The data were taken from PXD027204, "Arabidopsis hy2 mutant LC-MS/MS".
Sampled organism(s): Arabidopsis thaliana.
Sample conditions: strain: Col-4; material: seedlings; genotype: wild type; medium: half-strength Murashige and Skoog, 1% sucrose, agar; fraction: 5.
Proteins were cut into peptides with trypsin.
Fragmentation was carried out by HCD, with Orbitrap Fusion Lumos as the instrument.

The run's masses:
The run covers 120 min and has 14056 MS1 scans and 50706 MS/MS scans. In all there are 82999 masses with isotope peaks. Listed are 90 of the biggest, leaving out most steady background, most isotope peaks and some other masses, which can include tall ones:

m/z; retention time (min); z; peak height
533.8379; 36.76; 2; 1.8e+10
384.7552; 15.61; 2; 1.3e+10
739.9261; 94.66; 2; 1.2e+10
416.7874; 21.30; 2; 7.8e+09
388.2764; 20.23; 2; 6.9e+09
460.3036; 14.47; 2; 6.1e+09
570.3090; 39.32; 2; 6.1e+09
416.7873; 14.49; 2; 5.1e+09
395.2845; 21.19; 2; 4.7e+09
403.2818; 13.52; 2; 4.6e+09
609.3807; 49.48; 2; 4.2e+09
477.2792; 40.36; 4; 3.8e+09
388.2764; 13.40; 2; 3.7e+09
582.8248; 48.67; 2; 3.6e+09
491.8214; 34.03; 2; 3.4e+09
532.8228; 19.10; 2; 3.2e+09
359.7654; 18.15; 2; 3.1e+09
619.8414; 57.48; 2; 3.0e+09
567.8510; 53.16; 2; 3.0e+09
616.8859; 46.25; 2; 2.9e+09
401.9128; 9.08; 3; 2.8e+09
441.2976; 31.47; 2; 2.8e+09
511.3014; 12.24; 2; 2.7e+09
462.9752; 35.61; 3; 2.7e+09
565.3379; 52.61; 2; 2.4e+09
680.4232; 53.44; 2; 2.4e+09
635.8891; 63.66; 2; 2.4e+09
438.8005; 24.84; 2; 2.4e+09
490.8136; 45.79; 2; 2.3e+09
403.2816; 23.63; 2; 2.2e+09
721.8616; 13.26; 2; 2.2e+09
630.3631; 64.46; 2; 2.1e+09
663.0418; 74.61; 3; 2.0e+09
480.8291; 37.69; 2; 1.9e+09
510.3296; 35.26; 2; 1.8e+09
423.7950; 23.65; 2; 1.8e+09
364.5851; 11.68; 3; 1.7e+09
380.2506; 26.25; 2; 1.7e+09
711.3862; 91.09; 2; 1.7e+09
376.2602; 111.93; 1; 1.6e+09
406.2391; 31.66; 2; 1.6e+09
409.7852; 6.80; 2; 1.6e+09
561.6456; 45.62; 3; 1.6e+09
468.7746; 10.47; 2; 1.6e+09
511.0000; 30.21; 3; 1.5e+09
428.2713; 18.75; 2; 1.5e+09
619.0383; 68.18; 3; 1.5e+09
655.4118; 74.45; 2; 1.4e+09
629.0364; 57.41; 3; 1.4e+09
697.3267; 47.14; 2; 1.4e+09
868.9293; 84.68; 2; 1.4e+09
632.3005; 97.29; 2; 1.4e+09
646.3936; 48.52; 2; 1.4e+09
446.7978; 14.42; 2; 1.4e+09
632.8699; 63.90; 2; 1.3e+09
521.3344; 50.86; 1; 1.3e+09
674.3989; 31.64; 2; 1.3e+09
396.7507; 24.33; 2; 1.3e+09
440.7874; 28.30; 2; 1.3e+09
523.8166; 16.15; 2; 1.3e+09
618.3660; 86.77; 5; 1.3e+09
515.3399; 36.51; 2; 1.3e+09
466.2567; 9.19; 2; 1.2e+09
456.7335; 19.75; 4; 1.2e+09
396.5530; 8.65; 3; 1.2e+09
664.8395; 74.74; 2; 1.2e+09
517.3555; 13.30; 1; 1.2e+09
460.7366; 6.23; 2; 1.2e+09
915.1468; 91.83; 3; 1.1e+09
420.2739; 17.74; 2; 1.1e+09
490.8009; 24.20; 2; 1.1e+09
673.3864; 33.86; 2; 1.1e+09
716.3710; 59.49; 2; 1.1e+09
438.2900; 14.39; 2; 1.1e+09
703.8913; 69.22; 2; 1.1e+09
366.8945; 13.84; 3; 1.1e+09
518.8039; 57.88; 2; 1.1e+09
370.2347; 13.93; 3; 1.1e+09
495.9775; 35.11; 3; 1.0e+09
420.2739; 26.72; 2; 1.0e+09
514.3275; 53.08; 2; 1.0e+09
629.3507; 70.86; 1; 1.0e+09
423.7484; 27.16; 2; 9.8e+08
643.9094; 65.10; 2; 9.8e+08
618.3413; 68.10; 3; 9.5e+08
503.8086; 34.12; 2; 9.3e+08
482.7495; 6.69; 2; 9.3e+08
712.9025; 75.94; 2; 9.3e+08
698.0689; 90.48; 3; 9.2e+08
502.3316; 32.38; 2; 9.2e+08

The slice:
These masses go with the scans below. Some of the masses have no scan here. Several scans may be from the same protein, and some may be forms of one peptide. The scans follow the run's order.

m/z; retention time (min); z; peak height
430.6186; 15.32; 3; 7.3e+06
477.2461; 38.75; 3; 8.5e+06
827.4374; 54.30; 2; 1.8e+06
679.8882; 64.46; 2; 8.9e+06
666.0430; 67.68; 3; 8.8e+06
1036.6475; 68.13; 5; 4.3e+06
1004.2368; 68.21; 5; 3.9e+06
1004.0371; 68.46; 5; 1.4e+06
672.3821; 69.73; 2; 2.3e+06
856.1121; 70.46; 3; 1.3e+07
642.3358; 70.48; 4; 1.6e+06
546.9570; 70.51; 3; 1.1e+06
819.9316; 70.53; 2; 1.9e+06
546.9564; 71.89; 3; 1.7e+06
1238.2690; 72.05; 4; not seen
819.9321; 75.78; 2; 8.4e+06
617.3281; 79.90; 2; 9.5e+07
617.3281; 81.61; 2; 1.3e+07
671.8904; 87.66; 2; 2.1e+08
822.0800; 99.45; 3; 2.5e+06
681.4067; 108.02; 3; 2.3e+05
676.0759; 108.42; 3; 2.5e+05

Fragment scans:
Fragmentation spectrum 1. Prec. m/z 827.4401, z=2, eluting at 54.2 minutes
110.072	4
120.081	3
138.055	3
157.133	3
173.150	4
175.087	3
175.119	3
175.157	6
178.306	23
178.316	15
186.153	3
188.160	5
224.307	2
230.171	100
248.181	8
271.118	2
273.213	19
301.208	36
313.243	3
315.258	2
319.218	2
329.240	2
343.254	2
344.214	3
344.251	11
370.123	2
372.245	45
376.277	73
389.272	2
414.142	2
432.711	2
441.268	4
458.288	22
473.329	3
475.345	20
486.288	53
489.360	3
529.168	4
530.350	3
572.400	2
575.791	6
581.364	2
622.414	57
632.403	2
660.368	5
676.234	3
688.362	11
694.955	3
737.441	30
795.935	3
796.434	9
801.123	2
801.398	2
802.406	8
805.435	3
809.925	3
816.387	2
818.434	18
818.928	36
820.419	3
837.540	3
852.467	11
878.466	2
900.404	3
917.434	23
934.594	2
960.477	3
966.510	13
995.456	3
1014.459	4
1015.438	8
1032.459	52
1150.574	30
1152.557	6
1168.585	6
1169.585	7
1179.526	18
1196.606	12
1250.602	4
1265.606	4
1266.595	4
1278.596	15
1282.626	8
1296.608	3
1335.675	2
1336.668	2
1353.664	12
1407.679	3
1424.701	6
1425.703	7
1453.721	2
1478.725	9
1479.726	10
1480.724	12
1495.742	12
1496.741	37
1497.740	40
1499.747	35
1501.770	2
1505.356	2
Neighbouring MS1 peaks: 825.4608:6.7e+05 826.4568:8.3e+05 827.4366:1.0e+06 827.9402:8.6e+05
Top candidate: [TMT6plex]-AANW[Oxidation]NDDFVK[TMT6plex] (confidence 90%)
Source protein: Inactive GDSL esterase/lipase-like protein 23 (GLL23, Q8W4H8)
Fragment annotation:
- y1, 376.28
- y2, 475.35
- y3, 622.41
- y4, 737.44
- y5, 852.47
- y6, 966.51
- y7, 1168.59
- y8, 1282.63
- y9, 1353.66
- b1, 301.21
- b2, 372.25
- b3, 486.29
- b4, 688.36
- b5, 802.41
- b6, 917.43
- b7, 1032.46
- b8, 1179.53
- b9, 1278.60
- y7-H2O, 1150.57
- y7-H2O²⁺, 575.79
- y8-NH3, 1265.61
- b6-NH3, 900.40
- b7-NH3, 1015.44
- a1, 273.21
- a2, 344.25
- a3, 458.29
- a4, 660.37
- a9, 1250.60
- precursor-H2O²⁺, 818.43
- precursor-NH3²⁺, 818.93
- imm(F), 120.08
- intact tag, 230.17
- y7+i, 1169.59

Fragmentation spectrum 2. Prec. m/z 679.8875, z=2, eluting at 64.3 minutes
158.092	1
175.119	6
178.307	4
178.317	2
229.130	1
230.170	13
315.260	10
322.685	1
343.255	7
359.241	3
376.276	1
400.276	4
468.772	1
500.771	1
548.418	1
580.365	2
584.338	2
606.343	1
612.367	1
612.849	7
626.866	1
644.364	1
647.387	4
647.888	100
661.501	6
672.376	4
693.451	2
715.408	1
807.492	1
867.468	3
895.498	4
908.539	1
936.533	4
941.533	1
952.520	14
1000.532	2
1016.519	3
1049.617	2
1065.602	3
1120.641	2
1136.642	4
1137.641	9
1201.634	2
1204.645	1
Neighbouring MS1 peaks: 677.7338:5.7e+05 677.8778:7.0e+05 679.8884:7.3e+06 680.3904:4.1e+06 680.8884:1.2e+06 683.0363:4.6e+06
Top candidate: [TMT6plex]-IGPM[Oxidation]LNELAR (confidence 99%)
Source protein: Inactive GDSL esterase/lipase-like protein 23 (GLL23, Q8W4H8)
Fragment annotation:
- y1, 175.12
- y3, 359.24
- y6, 715.41
- y9, 1016.52
- b1, 343.26
- b2, 400.28
- b4, 644.36
- b7, 1000.53
- y1-NH3, 158.09
- y2-NH3, 229.13
- y8-CH4SO, 895.50
- y9-CH4SO, 952.52
- b4-CH4SO, 580.37
- b5-CH4SO, 693.45
- b6-CH4SO, 807.49
- b7-CH4SO, 936.53
- b8-CH4SO, 1049.62
- a1, 315.26
- precursor-CH4SO²⁺, 647.89
- intact tag, 230.17

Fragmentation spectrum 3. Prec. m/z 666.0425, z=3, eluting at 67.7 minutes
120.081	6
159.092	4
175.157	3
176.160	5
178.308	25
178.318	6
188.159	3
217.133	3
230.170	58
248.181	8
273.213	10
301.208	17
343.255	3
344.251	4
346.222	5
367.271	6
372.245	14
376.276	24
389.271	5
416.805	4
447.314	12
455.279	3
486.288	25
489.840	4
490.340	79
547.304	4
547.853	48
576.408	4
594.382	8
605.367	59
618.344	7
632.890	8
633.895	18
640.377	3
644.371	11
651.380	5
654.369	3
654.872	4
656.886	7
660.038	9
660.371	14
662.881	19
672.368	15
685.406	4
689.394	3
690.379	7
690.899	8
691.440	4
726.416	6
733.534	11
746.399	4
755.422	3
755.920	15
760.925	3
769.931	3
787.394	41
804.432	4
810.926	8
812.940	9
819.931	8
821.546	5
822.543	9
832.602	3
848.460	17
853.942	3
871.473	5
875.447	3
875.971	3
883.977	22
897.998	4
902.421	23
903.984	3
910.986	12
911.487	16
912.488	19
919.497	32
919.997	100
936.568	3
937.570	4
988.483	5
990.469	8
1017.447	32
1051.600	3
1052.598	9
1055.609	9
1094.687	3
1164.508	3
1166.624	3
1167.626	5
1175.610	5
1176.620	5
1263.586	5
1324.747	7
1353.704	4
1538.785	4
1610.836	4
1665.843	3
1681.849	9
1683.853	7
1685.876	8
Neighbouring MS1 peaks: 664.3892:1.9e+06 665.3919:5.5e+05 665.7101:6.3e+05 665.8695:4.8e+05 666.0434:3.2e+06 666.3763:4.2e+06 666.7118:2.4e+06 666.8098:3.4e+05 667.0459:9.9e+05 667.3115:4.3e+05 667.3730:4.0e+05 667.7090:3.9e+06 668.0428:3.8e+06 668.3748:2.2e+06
Against scan 1, the neutral mass is about 342.24 Da heavier. Shared peaks include that scan's b1, b2, b3 and y1.
Top candidate: [TMT6plex]-AANWN[Deamidated]DDFVK[TMT6plex]K[TMT6plex] (confidence 99%)
Source protein: Inactive GDSL esterase/lipase-like protein 23 (GLL23, Q8W4H8)
Fragment annotation:
- y1, 376.28
- y2, 733.53
- y2²⁺, 367.27
- y3, 832.60
- y3²⁺, 416.81
- y4²⁺, 490.34
- y5²⁺, 547.85
- y6²⁺, 605.37
- y7, 1324.75
- y7²⁺, 662.88
- y8²⁺, 755.92
- y9²⁺, 812.94
- y10²⁺, 848.46
- b1, 301.21
- b2, 372.25
- b3, 486.29
- b4, 672.37
- b5, 787.39
- b6, 902.42
- b7, 1017.45
- b8, 1164.51
- b9, 1263.59
- b10²⁺, 810.93
- y9-NH3²⁺, 804.43
- a1, 273.21
- a2, 344.25
- a4, 644.37
- precursor-H2O³⁺, 660.04
- precursor-NH3³⁺, 660.37
- imm(F), 120.08
- imm(W), 159.09
- intact tag, 230.17

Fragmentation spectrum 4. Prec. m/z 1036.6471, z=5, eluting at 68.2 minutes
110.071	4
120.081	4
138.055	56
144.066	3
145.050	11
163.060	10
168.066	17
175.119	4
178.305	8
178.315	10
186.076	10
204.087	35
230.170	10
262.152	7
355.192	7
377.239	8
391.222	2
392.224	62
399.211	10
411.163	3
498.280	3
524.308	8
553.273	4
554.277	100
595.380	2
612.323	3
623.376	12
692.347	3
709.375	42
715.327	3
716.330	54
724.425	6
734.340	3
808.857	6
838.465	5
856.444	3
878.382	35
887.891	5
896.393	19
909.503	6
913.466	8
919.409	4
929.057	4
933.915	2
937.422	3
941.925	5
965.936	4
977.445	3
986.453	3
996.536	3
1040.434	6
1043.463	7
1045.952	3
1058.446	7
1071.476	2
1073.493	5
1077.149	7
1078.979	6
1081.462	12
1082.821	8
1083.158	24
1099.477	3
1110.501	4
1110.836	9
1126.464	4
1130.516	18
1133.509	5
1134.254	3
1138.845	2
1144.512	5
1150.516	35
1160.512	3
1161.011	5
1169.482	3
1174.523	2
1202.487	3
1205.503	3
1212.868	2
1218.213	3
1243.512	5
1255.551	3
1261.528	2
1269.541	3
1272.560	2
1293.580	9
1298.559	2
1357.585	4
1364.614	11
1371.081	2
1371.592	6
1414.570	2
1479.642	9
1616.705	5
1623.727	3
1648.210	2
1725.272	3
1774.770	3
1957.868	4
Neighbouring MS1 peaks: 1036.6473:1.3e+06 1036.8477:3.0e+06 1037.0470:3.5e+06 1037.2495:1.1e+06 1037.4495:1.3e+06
Top candidate: [TMT6plex]-FFVTNASC[Carbamidomethyl]C[Carbamidomethyl]GVGTHDAYGC[Carbamidomethyl]GFPNVHSR with an N-glycan of about 1931 Da, composition not settled, taking the precursor as the M+2 isotope peak (confidence 90%)
Source protein: Inactive GDSL esterase/lipase-like protein 23 (GLL23, Q8W4H8)
Fragment annotation:
- y1, 175.12
- y2, 262.15
- y3, 399.21
- y4, 498.28
- y5, 612.32
- y6, 709.38
- y6²⁺, 355.19
- y7, 856.44
- y8, 913.47
- y9, 1073.49
- y10, 1130.52
- y11, 1293.58
- y12, 1364.61
- y13, 1479.64
- y14, 1616.71
- y14²⁺, 808.86
- y16, 1774.77
- y16²⁺, 887.89
- y17²⁺, 937.42
- y18²⁺, 965.94
- y19²⁺, 1045.95
- y21²⁺, 1169.48
- b1, 377.24
- b2, 524.31
- b3, 623.38
- b4, 724.43
- b5, 838.47
- b6, 909.50
- b7, 996.54
- b15²⁺, 941.93
- b16²⁺, 977.45
- b21²⁺, 1269.54
- y6-NH3, 692.35
- b18-NH3²⁺, 1078.98
- a3, 595.38
- HexNAc fragment oxonium, 138.06
- HexNAc fragment oxonium, 144.07
- HexNAc-2H2O oxonium, 168.07
- HexNAc-H2O oxonium, 186.08
- HexNAc oxonium, 204.09
- Y0³⁺, 1082.82
- Y1³⁺, 1150.52
- Y2³⁺, 1218.21
- Y0²⁺, 1623.73
- Y1²⁺, 1725.27
- internal GTHD, 411.16
- imm(H), 110.07
- imm(F), 120.08
- intact tag, 230.17
- Y0³⁺+i, 1083.16

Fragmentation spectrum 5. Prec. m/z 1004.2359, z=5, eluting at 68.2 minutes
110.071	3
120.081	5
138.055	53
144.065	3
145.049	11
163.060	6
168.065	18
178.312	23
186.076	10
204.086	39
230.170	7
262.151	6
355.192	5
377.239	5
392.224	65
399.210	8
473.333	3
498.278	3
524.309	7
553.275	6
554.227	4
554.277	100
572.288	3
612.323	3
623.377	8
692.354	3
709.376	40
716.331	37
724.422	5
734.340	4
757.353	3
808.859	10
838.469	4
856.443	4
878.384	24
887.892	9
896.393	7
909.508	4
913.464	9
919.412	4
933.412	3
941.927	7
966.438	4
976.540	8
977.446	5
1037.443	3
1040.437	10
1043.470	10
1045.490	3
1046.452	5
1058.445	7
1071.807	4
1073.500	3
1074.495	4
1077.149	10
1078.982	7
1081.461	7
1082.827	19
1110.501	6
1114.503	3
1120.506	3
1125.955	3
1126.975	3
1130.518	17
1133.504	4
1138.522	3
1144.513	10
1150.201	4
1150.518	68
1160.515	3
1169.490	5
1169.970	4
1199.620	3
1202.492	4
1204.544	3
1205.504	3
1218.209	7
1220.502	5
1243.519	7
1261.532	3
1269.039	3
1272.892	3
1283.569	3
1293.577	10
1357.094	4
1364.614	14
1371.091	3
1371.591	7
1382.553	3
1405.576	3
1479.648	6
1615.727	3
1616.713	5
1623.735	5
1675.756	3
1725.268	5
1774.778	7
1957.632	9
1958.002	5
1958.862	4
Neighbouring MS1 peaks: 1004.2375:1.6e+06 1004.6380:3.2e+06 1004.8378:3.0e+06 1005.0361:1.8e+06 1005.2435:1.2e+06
Top candidate: [TMT6plex]-FFVTNASC[Carbamidomethyl]C[Carbamidomethyl]GVGTHDAYGC[Carbamidomethyl]GFPNVHSR carrying about 1769 Da of N-glycan of unsettled composition, taking the precursor as the M+2 isotope peak (confidence 90%)
Source protein: Inactive GDSL esterase/lipase-like protein 23 (GLL23, Q8W4H8)
Fragment annotation:
- y2, 262.15
- y3, 399.21
- y4, 498.28
- y5, 612.32
- y6, 709.38
- y6²⁺, 355.19
- y7, 856.44
- y8, 913.46
- y9, 1073.50
- y10, 1130.52
- y11, 1293.58
- y12, 1364.61
- y13, 1479.65
- y14, 1616.71
- y14²⁺, 808.86
- y16, 1774.78
- y16²⁺, 887.89
- y21²⁺, 1169.49
- b1, 377.24
- b2, 524.31
- b3, 623.38
- b4, 724.42
- b5, 838.47
- b6, 909.51
- b15²⁺, 941.93
- b16²⁺, 977.45
- y6-NH3, 692.35
- y19-NH3²⁺, 1037.44
- b15-NH3²⁺, 933.41
- b18-NH3²⁺, 1078.98
- HexNAc fragment oxonium, 138.06
- HexNAc fragment oxonium, 144.07
- HexNAc-2H2O oxonium, 168.07
- HexNAc-H2O oxonium, 186.08
- HexNAc oxonium, 204.09
- Y0³⁺, 1082.83
- Y1³⁺, 1150.52
- Y2³⁺, 1218.21
- Y0²⁺, 1623.74
- Y1²⁺, 1725.27
- imm(H), 110.07
- imm(F), 120.08
- intact tag, 230.17
- y9+i, 1074.50

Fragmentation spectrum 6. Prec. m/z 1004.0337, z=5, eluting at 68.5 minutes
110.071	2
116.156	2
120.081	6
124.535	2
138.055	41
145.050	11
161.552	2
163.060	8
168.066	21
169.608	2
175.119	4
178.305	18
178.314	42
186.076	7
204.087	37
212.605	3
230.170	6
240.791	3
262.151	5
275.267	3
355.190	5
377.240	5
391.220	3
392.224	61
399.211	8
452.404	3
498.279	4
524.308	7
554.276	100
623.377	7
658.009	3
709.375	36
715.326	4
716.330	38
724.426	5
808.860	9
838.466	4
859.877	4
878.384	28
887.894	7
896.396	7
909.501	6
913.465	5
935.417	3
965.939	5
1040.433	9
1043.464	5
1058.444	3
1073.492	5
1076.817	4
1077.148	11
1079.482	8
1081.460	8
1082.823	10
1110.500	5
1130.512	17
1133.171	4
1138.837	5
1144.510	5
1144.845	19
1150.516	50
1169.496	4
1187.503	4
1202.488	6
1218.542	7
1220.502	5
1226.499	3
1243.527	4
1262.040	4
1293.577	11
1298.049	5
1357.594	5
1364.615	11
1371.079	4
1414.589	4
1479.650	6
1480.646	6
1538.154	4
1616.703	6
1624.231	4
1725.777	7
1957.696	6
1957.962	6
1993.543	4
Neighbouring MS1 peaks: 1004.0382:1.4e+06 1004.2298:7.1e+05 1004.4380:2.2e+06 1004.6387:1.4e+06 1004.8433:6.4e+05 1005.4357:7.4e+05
Top candidate: [TMT6plex]-FFVTNASC[Carbamidomethyl]C[Carbamidomethyl]GVGTHDAYGC[Carbamidomethyl]GFPNVHSR plus an N-glycan near 1769 Da; its composition is open, taking the precursor as the M+1 isotope peak (confidence 90%)
Source protein: Inactive GDSL esterase/lipase-like protein 23 (GLL23, Q8W4H8)
Fragment annotation:
- y1, 175.12
- y2, 262.15
- y3, 399.21
- y4, 498.28
- y6, 709.38
- y6²⁺, 355.19
- y8, 913.47
- y9, 1073.49
- y10, 1130.51
- y11, 1293.58
- y12, 1364.62
- y13, 1479.65
- y14, 1616.70
- y14²⁺, 808.86
- y16²⁺, 887.89
- y18²⁺, 965.94
- y21²⁺, 1169.50
- y23²⁺, 1262.04
- b1, 377.24
- b2, 524.31
- b3, 623.38
- b4, 724.43
- b5, 838.47
- b6, 909.50
- b20-NH3²⁺, 1187.50
- HexNAc fragment oxonium, 138.06
- HexNAc-2H2O oxonium, 168.07
- HexNAc-H2O oxonium, 186.08
- HexNAc oxonium, 204.09
- Y0³⁺, 1082.82
- Y1³⁺, 1150.52
- imm(H), 110.07
- imm(F), 120.08
- intact tag, 230.17
- y13+i, 1480.65

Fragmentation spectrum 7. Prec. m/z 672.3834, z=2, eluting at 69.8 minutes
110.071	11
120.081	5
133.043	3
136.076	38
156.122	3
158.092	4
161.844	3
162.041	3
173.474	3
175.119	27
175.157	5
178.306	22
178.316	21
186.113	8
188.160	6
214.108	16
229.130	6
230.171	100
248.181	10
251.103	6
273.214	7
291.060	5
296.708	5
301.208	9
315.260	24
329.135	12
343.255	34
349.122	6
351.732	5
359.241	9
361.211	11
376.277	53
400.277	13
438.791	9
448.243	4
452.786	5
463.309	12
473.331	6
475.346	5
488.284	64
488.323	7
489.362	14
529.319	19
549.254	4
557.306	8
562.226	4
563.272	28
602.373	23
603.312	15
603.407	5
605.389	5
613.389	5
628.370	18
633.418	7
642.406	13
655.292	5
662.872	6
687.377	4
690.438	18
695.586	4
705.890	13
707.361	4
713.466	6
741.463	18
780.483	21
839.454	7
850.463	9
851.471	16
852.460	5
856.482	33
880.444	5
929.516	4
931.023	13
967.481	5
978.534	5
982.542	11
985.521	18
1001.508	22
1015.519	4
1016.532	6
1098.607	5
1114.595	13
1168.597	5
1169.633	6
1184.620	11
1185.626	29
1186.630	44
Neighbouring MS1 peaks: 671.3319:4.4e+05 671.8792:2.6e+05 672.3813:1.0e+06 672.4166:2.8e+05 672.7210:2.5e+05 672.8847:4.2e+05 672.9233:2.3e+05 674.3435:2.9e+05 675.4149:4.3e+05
Compared with scan 2, this peptide measures about 15.01 Da lighter. The peaks in common include that scan's b1, b2, y1 and y3. Shifted by that mass: that scan's b7 to 985.52, y9 to 1001.51.
Top candidate: [TMT6plex]-IGPMLN[Deamidated]ELAR (confidence 99%)
Source protein: Inactive GDSL esterase/lipase-like protein 23 (GLL23, Q8W4H8)
Fragment annotation:
- y1, 175.12
- y3, 359.24
- y4, 488.28
- y5, 603.31
- y9, 1001.51
- b1, 343.26
- b2, 400.28
- b4, 628.37
- b6, 856.48
- b7, 985.52
- b8, 1098.61
- y1-NH3, 158.09
- y2-NH3, 229.13
- b6-NH3, 839.45
- a1, 315.26
- intact tag, 230.17

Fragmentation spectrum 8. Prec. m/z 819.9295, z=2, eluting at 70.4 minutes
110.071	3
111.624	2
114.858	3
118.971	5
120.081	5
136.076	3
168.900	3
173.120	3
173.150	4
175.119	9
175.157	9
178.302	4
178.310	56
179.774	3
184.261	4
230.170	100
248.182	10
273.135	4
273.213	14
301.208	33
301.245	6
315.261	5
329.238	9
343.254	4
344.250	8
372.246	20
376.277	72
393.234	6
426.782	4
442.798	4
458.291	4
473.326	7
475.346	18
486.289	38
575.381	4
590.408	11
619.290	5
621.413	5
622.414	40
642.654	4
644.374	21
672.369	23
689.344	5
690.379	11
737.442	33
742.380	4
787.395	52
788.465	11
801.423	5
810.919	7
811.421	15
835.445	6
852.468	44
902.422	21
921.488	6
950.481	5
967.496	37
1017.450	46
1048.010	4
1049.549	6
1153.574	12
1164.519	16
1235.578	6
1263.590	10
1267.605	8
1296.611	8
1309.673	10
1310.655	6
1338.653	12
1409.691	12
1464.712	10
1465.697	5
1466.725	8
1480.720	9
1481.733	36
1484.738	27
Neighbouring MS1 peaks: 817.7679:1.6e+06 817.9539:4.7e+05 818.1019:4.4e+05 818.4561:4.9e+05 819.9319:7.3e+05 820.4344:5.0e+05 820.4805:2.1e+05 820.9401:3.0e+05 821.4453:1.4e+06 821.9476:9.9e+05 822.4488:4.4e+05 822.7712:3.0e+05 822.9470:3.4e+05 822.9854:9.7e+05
Compared with scan 3, the neutral mass is about 357.26 Da lighter. Recurring here: that scan's b3, b4, b5, b6, b7, b8, b9 and y1. Shifted by that mass: that scan's y3 to 475.35 (y2 here), y7 to 967.50 (y6 here).
Top candidate: [TMT6plex]-AANWN[Deamidated]DDFVK[TMT6plex] (confidence 99%)
Source protein: Inactive GDSL esterase/lipase-like protein 23 (GLL23, Q8W4H8)
Fragment annotation:
- y1, 376.28
- y2, 475.35
- y3, 622.41
- y4, 737.44
- y5, 852.47
- y6, 967.50
- y7, 1153.57
- y9, 1338.65
- b1, 301.21
- b2, 372.25
- b3, 486.29
- b4, 672.37
- b5, 787.40
- b6, 902.42
- b7, 1017.45
- b8, 1164.52
- b9, 1263.59
- y5-NH3, 835.45
- a1, 273.21
- a2, 344.25
- a3, 458.29
- a4, 644.37
- precursor-NH3²⁺, 811.42
- imm(F), 120.08
- intact tag, 230.17

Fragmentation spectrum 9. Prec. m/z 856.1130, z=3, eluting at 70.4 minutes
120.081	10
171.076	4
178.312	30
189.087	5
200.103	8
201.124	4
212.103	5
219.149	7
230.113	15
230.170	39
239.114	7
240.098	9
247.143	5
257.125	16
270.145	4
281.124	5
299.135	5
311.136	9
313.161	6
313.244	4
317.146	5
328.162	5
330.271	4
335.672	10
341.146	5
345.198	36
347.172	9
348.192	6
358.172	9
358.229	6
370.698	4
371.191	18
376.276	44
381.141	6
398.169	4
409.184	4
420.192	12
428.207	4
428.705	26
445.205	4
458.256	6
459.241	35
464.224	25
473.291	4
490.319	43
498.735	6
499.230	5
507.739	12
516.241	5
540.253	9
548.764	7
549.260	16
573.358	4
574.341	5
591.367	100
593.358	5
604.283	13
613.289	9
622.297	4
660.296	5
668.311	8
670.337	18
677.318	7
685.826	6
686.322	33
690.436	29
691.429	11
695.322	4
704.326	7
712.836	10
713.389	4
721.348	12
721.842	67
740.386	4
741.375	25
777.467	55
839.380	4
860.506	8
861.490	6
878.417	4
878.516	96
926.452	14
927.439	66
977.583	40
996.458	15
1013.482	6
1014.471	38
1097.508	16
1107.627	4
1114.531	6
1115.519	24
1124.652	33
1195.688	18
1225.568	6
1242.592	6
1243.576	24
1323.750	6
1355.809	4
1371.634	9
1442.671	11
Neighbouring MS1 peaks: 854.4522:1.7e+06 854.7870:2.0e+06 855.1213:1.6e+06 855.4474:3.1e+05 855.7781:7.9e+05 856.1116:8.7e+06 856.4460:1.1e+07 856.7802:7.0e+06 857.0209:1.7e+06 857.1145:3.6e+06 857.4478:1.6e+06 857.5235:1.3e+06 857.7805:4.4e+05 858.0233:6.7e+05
Top candidate: [TMT6plex]-N[Deamidated]NPNADASTQQAFVTSVTNK[TMT6plex] (confidence 95%)
Source protein: Inactive GDSL esterase/lipase-like protein 23 (GLL23, Q8W4H8)
Fragment annotation:
- y1, 376.28
- y2, 490.32
- y3, 591.37
- y4, 690.44
- y5, 777.47
- y6, 878.52
- y7, 977.58
- y8, 1124.65
- y9, 1195.69
- y10, 1323.75
- b1, 345.20
- b2, 459.24
- b4, 670.34
- b5, 741.38
- b7, 927.44
- b8, 1014.47
- b9, 1115.52
- b10, 1243.58
- b11, 1371.63
- b12, 1442.67
- y2-NH3, 473.29
- y3-H2O, 573.36
- y3-NH3, 574.34
- y6-H2O, 860.51
- y6-NH3, 861.49
- y8-NH3, 1107.63
- b6-NH3, 839.38
- b8-H2O, 996.46
- b9-H2O, 1097.51
- b10-H2O, 1225.57
- internal ST-H2O, 171.08
- internal ST, 189.09
- internal QA, 200.10
- internal VT, 201.12
- internal NP, 212.10
- internal FV-CO, 219.15
- internal TQ, 230.11
- internal FV, 247.14
- internal QQ, 257.13
- internal STQ-H2O, 299.14
- internal STQ, 317.15
- internal QQA, 328.16
- internal QAF, 347.17
- internal FVT, 348.19
- internal TQQ, 358.17
- internal PNAD, 398.17
- internal STQQ, 445.21
- imm(F), 120.08
- intact tag, 230.17

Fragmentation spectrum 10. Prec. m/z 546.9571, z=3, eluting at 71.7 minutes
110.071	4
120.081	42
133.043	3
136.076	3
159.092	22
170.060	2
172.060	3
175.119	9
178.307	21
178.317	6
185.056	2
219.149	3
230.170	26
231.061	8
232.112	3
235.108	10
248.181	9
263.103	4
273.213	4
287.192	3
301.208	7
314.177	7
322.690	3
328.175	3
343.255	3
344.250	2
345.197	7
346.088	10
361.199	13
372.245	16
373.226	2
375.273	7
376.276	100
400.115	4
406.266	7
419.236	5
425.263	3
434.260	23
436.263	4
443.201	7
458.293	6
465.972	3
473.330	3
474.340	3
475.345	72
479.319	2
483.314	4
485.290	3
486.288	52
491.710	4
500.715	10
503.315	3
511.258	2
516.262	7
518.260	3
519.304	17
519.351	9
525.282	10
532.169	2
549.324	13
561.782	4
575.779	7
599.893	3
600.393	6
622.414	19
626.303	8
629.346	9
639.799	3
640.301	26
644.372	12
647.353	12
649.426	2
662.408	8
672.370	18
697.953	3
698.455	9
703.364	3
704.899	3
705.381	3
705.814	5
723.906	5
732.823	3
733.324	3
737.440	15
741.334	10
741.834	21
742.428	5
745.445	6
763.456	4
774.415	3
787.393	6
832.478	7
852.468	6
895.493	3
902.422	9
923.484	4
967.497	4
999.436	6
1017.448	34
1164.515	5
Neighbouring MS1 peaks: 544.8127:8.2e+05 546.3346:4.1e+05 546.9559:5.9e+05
The same neutral mass as scan 8, at another charge. The peaks in common include scan 8's b7, b8, y1, y2, y3, y4, y5 and y6.
Top candidate: [TMT6plex]-AANWN[Deamidated]DDFVK[TMT6plex] (confidence 99%)
Source protein: Inactive GDSL esterase/lipase-like protein 23 (GLL23, Q8W4H8)
Fragment annotation:
- y1, 376.28
- y2, 475.35
- y3, 622.41
- y4, 737.44
- y5, 852.47
- y6, 967.50
- b1, 301.21
- b2, 372.25
- b3, 486.29
- b4, 672.37
- b5, 787.39
- b6, 902.42
- b7, 1017.45
- b8, 1164.52
- b7-H2O, 999.44
- a1, 273.21
- a2, 344.25
- a3, 458.29
- a4, 644.37
- internal N[Deamidated]D, 231.06
- internal DF-CO, 235.11
- internal DF, 263.10
- internal N[Deamidated]DD, 346.09
- internal WN[Deamidated]DD, 532.17
- imm(F), 120.08
- imm(W), 159.09
- intact tag, 230.17

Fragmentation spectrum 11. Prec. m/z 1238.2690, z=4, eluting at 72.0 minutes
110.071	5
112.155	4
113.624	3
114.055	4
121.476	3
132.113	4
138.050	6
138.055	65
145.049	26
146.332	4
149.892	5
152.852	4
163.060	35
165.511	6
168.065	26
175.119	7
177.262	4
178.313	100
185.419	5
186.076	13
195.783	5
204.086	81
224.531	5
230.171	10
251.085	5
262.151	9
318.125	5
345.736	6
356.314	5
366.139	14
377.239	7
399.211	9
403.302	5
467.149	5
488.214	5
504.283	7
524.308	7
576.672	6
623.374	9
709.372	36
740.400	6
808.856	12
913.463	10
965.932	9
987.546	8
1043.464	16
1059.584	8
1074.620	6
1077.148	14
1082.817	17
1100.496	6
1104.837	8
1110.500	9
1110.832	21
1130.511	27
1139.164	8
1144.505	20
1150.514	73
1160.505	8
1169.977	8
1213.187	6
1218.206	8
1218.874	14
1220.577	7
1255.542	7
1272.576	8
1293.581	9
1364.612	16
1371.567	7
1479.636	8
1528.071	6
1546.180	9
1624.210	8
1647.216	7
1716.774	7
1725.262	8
Top candidate: [TMT6plex]-FFVTN[Glycan:HexNAc2Hex8]ASC[Carbamidomethyl]C[Carbamidomethyl]GVGTHDAYGC[Carbamidomethyl]GFPNVHSR via the M+1 peak (confidence 90%)
Source protein: Inactive GDSL esterase/lipase-like protein 23 (GLL23, Q8W4H8)
Fragment annotation:
- y1, 175.12
- y2, 262.15
- y3, 399.21
- y6, 709.37
- y8, 913.46
- y10, 1130.51
- y11, 1293.58
- y12, 1364.61
- y13, 1479.64
- y14²⁺, 808.86
- y18²⁺, 965.93
- b1, 377.24
- b2, 524.31
- b3, 623.37
- HexNAc fragment oxonium, 138.06
- HexNAc-2H2O oxonium, 168.07
- HexNAc-H2O oxonium, 186.08
- HexNAc oxonium, 204.09
- HexHexNAc oxonium, 366.14
- Y0³⁺, 1082.82
- Y1³⁺, 1150.51
- Y2³⁺, 1218.21
- Y1²⁺, 1725.26
- imm(H), 110.07
- intact tag, 230.17

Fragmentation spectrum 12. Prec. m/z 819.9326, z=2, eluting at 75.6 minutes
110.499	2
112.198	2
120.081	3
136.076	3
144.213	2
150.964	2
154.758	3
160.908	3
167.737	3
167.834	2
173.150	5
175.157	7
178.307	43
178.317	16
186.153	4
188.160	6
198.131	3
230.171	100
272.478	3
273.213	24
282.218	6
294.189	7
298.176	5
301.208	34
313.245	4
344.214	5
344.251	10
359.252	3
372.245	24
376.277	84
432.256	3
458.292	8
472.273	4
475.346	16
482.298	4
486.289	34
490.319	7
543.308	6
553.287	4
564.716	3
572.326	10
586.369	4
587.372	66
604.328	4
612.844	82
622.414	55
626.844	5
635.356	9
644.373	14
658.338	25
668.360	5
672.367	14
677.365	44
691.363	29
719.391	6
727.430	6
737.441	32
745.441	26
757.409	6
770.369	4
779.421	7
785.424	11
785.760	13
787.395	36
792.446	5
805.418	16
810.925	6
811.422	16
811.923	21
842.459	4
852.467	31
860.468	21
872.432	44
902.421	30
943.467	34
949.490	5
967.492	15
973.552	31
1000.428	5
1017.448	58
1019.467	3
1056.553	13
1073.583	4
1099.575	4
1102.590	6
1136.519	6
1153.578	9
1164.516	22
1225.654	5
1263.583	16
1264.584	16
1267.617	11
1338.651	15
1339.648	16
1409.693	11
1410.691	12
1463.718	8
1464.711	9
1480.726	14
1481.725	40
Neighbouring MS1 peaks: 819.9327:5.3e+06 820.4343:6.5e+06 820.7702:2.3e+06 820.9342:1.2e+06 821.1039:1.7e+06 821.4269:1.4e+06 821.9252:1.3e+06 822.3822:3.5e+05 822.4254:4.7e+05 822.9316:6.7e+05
Same neutral mass as scan 10, in a different charge state, but 4 min later. The peaks in common include that scan's b7, b8, y1, y2, y3, y4, y5 and y6.
Top candidate: [TMT6plex]-AANWN[Deamidated]DDFVK[TMT6plex] (confidence 99%)
Source protein: Inactive GDSL esterase/lipase-like protein 23 (GLL23, Q8W4H8)
Fragment annotation:
- y1, 376.28
- y2, 475.35
- y3, 622.41
- y4, 737.44
- y5, 852.47
- y6, 967.49
- y7, 1153.58
- y8, 1267.62
- y9, 1338.65
- b1, 301.21
- b2, 372.25
- b3, 486.29
- b4, 672.37
- b5, 787.40
- b6, 902.42
- b7, 1017.45
- b8, 1164.52
- b9, 1263.58
- y1-NH3, 359.25
- y6-H2O, 949.49
- b5-NH3, 770.37
- b7-NH3, 1000.43
- a1, 273.21
- a2, 344.25
- a3, 458.29
- a4, 644.37
- a8, 1136.52
- precursor-H2O²⁺, 810.93
- precursor-NH3²⁺, 811.42
- imm(F), 120.08
- intact tag, 230.17
- precursor-NH3²⁺+i, 811.92
- b9+i, 1264.58
- y9+i, 1339.65

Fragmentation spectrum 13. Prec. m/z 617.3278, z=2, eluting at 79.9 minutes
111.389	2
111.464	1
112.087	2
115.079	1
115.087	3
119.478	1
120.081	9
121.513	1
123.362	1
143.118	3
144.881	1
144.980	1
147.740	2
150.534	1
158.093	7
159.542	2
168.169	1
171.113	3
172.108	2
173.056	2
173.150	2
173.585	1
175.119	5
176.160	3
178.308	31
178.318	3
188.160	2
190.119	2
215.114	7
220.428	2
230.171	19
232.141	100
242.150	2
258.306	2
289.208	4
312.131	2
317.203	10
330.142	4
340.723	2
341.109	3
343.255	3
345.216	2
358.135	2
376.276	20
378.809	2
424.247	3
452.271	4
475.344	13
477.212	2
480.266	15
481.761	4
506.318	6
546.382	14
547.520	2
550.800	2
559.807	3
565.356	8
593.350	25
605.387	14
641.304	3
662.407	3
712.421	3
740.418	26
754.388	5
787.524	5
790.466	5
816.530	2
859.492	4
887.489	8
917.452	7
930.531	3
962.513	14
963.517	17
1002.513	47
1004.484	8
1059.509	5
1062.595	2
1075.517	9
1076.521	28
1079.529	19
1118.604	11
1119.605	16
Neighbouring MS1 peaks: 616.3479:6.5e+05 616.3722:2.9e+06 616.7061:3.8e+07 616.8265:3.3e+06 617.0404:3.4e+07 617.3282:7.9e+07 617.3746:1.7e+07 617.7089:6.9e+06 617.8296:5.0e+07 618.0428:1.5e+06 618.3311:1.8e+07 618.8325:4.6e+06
Top candidate: [TMT6plex]-SYLFFDGR (confidence 99%)
Source protein: Inactive GDSL esterase/lipase-like protein 23 (GLL23, Q8W4H8)
Fragment annotation:
- y1, 175.12
- y2, 232.14
- y5, 641.30
- y6, 754.39
- y7, 917.45
- b1, 317.20
- b2, 480.27
- b3, 593.35
- b4, 740.42
- b5, 887.49
- b6, 1002.51
- y1-NH3, 158.09
- y2-NH3, 215.11
- y3-NH3, 330.14
- y4-NH3, 477.21
- a1, 289.21
- a2, 452.27
- a3, 565.36
- a4, 712.42
- a5, 859.49
- internal DG, 173.06
- imm(R-NH3), 112.09
- imm(F), 120.08
- intact tag, 230.17
Apparently also in the isolation window: [TMT6plex]-IYVGQGDVGIAAVK[TMT6plex] (3+), giving y1 376.28, y2 475.34, b2 506.32, y3 546.38, b3 605.39, b4 662.41, y6 787.52, b5 790.47, b7 962.51, b9 1118.60

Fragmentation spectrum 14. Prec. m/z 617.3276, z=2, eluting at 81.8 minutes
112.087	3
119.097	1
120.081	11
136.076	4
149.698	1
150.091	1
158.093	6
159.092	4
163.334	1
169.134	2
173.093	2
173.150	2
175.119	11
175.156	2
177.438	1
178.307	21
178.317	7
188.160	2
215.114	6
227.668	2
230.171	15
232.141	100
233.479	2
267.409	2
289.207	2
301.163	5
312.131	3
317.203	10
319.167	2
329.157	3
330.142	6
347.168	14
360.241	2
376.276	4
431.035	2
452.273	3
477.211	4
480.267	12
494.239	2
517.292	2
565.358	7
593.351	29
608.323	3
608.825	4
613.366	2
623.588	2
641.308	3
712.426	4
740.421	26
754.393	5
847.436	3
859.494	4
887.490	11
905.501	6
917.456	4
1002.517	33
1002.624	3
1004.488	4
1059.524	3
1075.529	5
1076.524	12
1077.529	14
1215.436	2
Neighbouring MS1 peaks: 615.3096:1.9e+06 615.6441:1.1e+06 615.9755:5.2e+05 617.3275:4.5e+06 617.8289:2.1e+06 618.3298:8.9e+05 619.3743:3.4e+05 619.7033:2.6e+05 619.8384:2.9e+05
Same precursor as scan 13, but 2 min later. Shared peaks include scan 13's b4, b5, b6, y1, y2, y5, y6 and y7.
Top candidate: [TMT6plex]-SYLFFDGR (confidence 99%)
Source protein: Inactive GDSL esterase/lipase-like protein 23 (GLL23, Q8W4H8)
Fragment annotation:
- y1, 175.12
- y2, 232.14
- y3, 347.17
- y4, 494.24
- y5, 641.31
- y6, 754.39
- y7, 917.46
- b1, 317.20
- b2, 480.27
- b3, 593.35
- b4, 740.42
- b5, 887.49
- b6, 1002.52
- y1-NH3, 158.09
- y2-NH3, 215.11
- y3-H2O, 329.16
- y3-NH3, 330.14
- y4-NH3, 477.21
- a1, 289.21
- a2, 452.27
- a3, 565.36
- a4, 712.43
- a5, 859.49
- precursor-H2O²⁺, 608.32
- imm(R-NH3), 112.09
- imm(F), 120.08
- imm(Y), 136.08
- intact tag, 230.17
- precursor-H2O²⁺+i, 608.83

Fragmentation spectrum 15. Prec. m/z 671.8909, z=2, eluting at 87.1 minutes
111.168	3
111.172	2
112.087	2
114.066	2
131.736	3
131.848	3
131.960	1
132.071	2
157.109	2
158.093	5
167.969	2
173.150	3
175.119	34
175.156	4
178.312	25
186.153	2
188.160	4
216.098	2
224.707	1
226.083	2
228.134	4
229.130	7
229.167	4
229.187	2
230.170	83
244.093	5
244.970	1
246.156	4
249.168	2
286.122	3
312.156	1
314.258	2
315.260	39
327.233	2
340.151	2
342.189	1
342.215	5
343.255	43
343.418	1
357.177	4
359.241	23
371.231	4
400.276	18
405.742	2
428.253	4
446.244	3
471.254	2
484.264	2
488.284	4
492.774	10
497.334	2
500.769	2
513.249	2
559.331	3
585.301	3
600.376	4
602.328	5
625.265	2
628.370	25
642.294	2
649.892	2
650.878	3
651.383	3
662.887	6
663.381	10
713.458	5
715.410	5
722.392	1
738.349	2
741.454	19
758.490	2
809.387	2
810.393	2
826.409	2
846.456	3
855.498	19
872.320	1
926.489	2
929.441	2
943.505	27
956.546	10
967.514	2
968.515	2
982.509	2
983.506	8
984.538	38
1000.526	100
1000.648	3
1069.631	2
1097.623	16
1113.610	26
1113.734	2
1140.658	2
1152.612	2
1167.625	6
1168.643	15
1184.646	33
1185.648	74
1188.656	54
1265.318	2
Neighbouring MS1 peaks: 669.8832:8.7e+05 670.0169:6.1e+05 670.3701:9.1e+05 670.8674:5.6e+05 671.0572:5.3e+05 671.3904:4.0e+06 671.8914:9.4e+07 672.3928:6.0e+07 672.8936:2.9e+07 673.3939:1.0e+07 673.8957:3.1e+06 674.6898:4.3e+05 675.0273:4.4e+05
Against scan 7, this peptide measures about 0.99 Da lighter. Shared peaks include that scan's b1, b2, b4, y1, y3 and y4. Moved by the same mass: that scan's b6 to 855.50, b7 to 984.54, b8 to 1097.62, y5 to 602.33, y9 to 1000.53.
Top candidate: [TMT6plex]-IGPMLNELAR (confidence 99%)
Source protein: Inactive GDSL esterase/lipase-like protein 23 (GLL23, Q8W4H8)
Fragment annotation:
- y1, 175.12
- y2, 246.16
- y3, 359.24
- y4, 488.28
- y5, 602.33
- y6, 715.41
- y7, 846.46
- y8, 943.51
- y9, 1000.53
- y9²⁺, 500.77
- b1, 343.26
- b2, 400.28
- b3, 497.33
- b4, 628.37
- b5, 741.45
- b6, 855.50
- b7, 984.54
- b8, 1097.62
- y1-H2O, 157.11
- y1-NH3, 158.09
- y2-NH3, 229.13
- y3-NH3, 342.22
- y4-NH3, 471.25
- y5-NH3, 585.30
- y9-H2O, 982.51
- y9-NH3, 983.51
- b7-NH3, 967.51
- a1, 315.26
- a4, 600.38
- a5, 713.46
- a7, 956.55
- a8, 1069.63
- precursor-H2O²⁺, 662.89
- precursor-NH3²⁺, 663.38
- internal NE-CO, 216.10
- internal NE-H2O, 226.08
- internal LN, 228.13
- internal NE, 244.09
- internal GPM, 286.12
- internal LNE, 357.18
- imm(R-NH3), 112.09
- intact tag, 230.17
- b7-NH3+i, 968.52

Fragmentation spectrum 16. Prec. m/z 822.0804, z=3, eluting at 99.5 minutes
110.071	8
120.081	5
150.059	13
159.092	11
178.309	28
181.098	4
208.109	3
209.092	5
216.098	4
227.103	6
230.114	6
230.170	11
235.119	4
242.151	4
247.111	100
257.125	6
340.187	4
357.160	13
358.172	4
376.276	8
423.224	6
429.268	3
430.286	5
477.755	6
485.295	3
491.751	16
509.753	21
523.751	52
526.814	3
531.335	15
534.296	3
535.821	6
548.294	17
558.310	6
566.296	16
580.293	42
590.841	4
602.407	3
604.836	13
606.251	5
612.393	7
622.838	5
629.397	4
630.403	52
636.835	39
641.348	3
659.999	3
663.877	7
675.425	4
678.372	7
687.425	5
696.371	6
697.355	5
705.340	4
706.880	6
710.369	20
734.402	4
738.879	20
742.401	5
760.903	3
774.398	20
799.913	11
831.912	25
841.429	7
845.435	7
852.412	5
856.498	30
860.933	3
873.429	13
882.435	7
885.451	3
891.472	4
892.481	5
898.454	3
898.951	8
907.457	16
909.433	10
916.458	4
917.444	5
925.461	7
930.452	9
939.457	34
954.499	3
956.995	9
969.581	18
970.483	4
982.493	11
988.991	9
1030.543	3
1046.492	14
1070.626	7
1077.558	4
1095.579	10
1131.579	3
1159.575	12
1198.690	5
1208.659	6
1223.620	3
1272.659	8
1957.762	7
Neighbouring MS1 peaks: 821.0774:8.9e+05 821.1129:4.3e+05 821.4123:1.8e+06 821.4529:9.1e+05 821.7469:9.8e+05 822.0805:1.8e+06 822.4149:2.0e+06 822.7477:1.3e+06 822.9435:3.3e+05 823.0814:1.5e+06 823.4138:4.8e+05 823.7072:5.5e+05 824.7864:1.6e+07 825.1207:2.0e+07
Top candidate: [TMT6plex]-AQEM[Oxidation]FGHLLFGADTNVIQPM (confidence 99%)
Source protein: Inactive GDSL esterase/lipase-like protein 23 (GLL23, Q8W4H8)
Fragment annotation:
- y1, 150.06
- y2, 247.11
- y8, 917.44
- b2, 429.27
- b3, 558.31
- b4, 705.34
- b5, 852.41
- b6, 909.43
- b7, 1046.49
- b7²⁺, 523.75
- b8, 1159.58
- b8²⁺, 580.29
- b9, 1272.66
- b9²⁺, 636.84
- b10²⁺, 710.37
- b11²⁺, 738.88
- b12²⁺, 774.40
- b13²⁺, 831.91
- b14²⁺, 882.44
- b15²⁺, 939.46
- b16²⁺, 988.99
- y3-H2O, 357.16
- b4-CH4SO, 641.35
- b6-CH4SO, 845.44
- b7-CH4SO, 982.49
- b8-CH4SO, 1095.58
- b9-CH4SO, 1208.66
- b14-H2O²⁺, 873.43
- b15-H2O²⁺, 930.45
- a8, 1131.58
- internal TN, 216.10
- internal IQ, 242.15
- imm(H), 110.07
- imm(F), 120.08
- intact tag, 230.17

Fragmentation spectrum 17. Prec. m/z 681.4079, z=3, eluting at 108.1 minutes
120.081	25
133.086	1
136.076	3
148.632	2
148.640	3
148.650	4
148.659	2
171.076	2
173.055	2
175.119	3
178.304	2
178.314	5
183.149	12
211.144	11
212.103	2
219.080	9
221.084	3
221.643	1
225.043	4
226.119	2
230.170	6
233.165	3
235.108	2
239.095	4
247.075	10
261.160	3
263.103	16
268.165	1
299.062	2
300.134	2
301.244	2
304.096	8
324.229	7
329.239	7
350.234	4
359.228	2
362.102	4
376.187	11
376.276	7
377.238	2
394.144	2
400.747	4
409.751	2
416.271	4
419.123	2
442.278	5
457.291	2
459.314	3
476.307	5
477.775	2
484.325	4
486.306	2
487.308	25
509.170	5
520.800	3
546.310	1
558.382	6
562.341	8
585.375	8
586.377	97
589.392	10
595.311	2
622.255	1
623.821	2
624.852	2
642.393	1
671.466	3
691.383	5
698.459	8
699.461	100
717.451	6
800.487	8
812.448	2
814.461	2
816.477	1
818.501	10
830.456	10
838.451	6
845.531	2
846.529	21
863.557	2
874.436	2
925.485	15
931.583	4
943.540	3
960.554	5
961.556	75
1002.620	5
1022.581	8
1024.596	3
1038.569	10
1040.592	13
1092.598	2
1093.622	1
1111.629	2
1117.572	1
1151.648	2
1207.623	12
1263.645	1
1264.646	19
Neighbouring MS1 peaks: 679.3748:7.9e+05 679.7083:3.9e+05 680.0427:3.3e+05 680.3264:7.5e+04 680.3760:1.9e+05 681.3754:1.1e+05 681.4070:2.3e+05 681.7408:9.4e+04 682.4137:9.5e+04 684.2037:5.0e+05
Top candidate: unassigned

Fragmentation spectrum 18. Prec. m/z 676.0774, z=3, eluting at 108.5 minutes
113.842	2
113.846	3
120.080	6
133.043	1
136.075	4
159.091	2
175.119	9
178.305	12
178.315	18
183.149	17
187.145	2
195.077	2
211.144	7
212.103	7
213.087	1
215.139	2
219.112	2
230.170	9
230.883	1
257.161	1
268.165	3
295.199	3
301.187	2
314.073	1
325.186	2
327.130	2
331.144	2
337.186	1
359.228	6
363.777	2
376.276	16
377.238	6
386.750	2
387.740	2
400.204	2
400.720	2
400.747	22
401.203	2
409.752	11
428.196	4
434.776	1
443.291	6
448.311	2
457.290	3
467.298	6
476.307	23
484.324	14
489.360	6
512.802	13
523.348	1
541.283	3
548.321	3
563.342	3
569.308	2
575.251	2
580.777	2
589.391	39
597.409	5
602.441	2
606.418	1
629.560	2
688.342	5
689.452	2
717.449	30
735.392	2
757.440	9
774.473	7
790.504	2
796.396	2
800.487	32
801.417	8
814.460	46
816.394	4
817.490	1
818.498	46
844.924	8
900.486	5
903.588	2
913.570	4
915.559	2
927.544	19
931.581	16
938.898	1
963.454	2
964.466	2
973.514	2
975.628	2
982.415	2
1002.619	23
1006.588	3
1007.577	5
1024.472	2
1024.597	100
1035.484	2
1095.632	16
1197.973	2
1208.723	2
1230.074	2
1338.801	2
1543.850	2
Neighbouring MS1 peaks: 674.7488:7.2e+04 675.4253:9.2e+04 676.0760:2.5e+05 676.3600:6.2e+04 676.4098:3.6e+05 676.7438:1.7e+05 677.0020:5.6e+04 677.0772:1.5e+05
Top candidate: [TMT6plex]-FVIQTLAPLGC[Carbamidomethyl]LPIVR (confidence 99%)
Source protein: Inactive GDSL esterase/lipase-like protein 23 (GLL23, Q8W4H8) (or a close relative)
Fragment annotation:
- y1, 175.12
- y4, 484.32
- y5, 597.41
- y6, 757.44
- y7, 814.46
- y8, 927.54
- y9, 1024.60
- y9²⁺, 512.80
- y10, 1095.63
- y10²⁺, 548.32
- y11, 1208.72
- b1, 377.24
- b2, 476.31
- b3, 589.39
- b4, 717.45
- b5, 818.50
- b6, 931.58
- b7, 1002.62
- y2-NH3, 257.16
- y4-NH3, 467.30
- y9-NH3, 1007.58
- b5-H2O, 800.49
- b6-H2O, 913.57
- a2, 448.31
- a4, 689.45
- a5, 790.50
- a6, 903.59
- internal PL-CO, 183.15
- internal TL-CO, 187.15
- internal PL, 211.14
- internal TL, 215.14
- internal PLG, 268.17
- internal LGC[Carbamidomethyl], 331.14
- internal PLGC[Carbamidomethyl], 428.20
- internal PLGC[Carbamidomethyl]L, 541.28
- imm(F), 120.08
- imm(C(cam)), 133.04
- intact tag, 230.17

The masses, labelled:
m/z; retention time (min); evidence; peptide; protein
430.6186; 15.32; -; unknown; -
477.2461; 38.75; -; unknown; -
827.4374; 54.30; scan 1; [TMT6plex]-AANW[Oxidation]NDDFVK[TMT6plex]; GLL23
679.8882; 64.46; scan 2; [TMT6plex]-IGPM[Oxidation]LNELAR; GLL23
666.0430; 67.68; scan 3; [TMT6plex]-AANWN[Deamidated]DDFVK[TMT6plex]K[TMT6plex]; GLL23
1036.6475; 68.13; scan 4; [TMT6plex]-FFVTNASC[Carbamidomethyl]C[Carbamidomethyl]GVGTHDAYGC[Carbamidomethyl]GFPNVHSR, glycosylated (about 1931 Da of glycan, composition uncertain), taking the precursor as the M+2 isotope peak; GLL23
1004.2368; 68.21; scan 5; [TMT6plex]-FFVTNASC[Carbamidomethyl]C[Carbamidomethyl]GVGTHDAYGC[Carbamidomethyl]GFPNVHSR, glycosylated (about 1769 Da of glycan, composition uncertain), taking the precursor as the M+2 isotope peak; GLL23
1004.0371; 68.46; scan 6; [TMT6plex]-FFVTNASC[Carbamidomethyl]C[Carbamidomethyl]GVGTHDAYGC[Carbamidomethyl]GFPNVHSR plus an N-glycan near 1769 Da; its composition is open, taking the precursor as the M+1 isotope peak; GLL23
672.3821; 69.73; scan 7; [TMT6plex]-IGPMLN[Deamidated]ELAR; GLL23
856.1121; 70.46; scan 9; [TMT6plex]-N[Deamidated]NPNADASTQQAFVTSVTNK[TMT6plex]; GLL23
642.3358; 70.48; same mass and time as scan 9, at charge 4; [TMT6plex]-N[Deamidated]NPNADASTQQAFVTSVTNK[TMT6plex]; GLL23
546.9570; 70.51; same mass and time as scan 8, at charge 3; [TMT6plex]-AANWN[Deamidated]DDFVK[TMT6plex]; GLL23
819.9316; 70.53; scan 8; [TMT6plex]-AANWN[Deamidated]DDFVK[TMT6plex]; GLL23
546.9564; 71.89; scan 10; [TMT6plex]-AANWN[Deamidated]DDFVK[TMT6plex]; GLL23
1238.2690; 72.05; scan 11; [TMT6plex]-FFVTN[Glycan:HexNAc2Hex8]ASC[Carbamidomethyl]C[Carbamidomethyl]GVGTHDAYGC[Carbamidomethyl]GFPNVHSR via the M+1 peak; GLL23
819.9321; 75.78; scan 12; [TMT6plex]-AANWN[Deamidated]DDFVK[TMT6plex]; GLL23
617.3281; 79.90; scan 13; [TMT6plex]-SYLFFDGR; GLL23
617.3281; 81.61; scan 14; [TMT6plex]-SYLFFDGR; GLL23
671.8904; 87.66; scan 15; [TMT6plex]-IGPMLNELAR; GLL23
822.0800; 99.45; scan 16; [TMT6plex]-AQEM[Oxidation]FGHLLFGADTNVIQPM; GLL23
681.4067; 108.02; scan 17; unknown; -
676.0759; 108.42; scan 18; [TMT6plex]-FVIQTLAPLGC[Carbamidomethyl]LPIVR; GLL23 (or a close relative)

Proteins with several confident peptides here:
- Scans 1, 2, 3, 4, 5, 6, 7, 8, 9, 10, 11, 12, 13, 14, 15, 16 and 18: 8 peptides of Inactive GDSL esterase/lipase-like protein 23 (GLL23, Q8W4H8). These scans cover residues 141-151, 169-188, 204-219, 244-253, 284-310, 317-324 and 330-349 of its 386 residues. 1 of the peptides could also come from a close relative.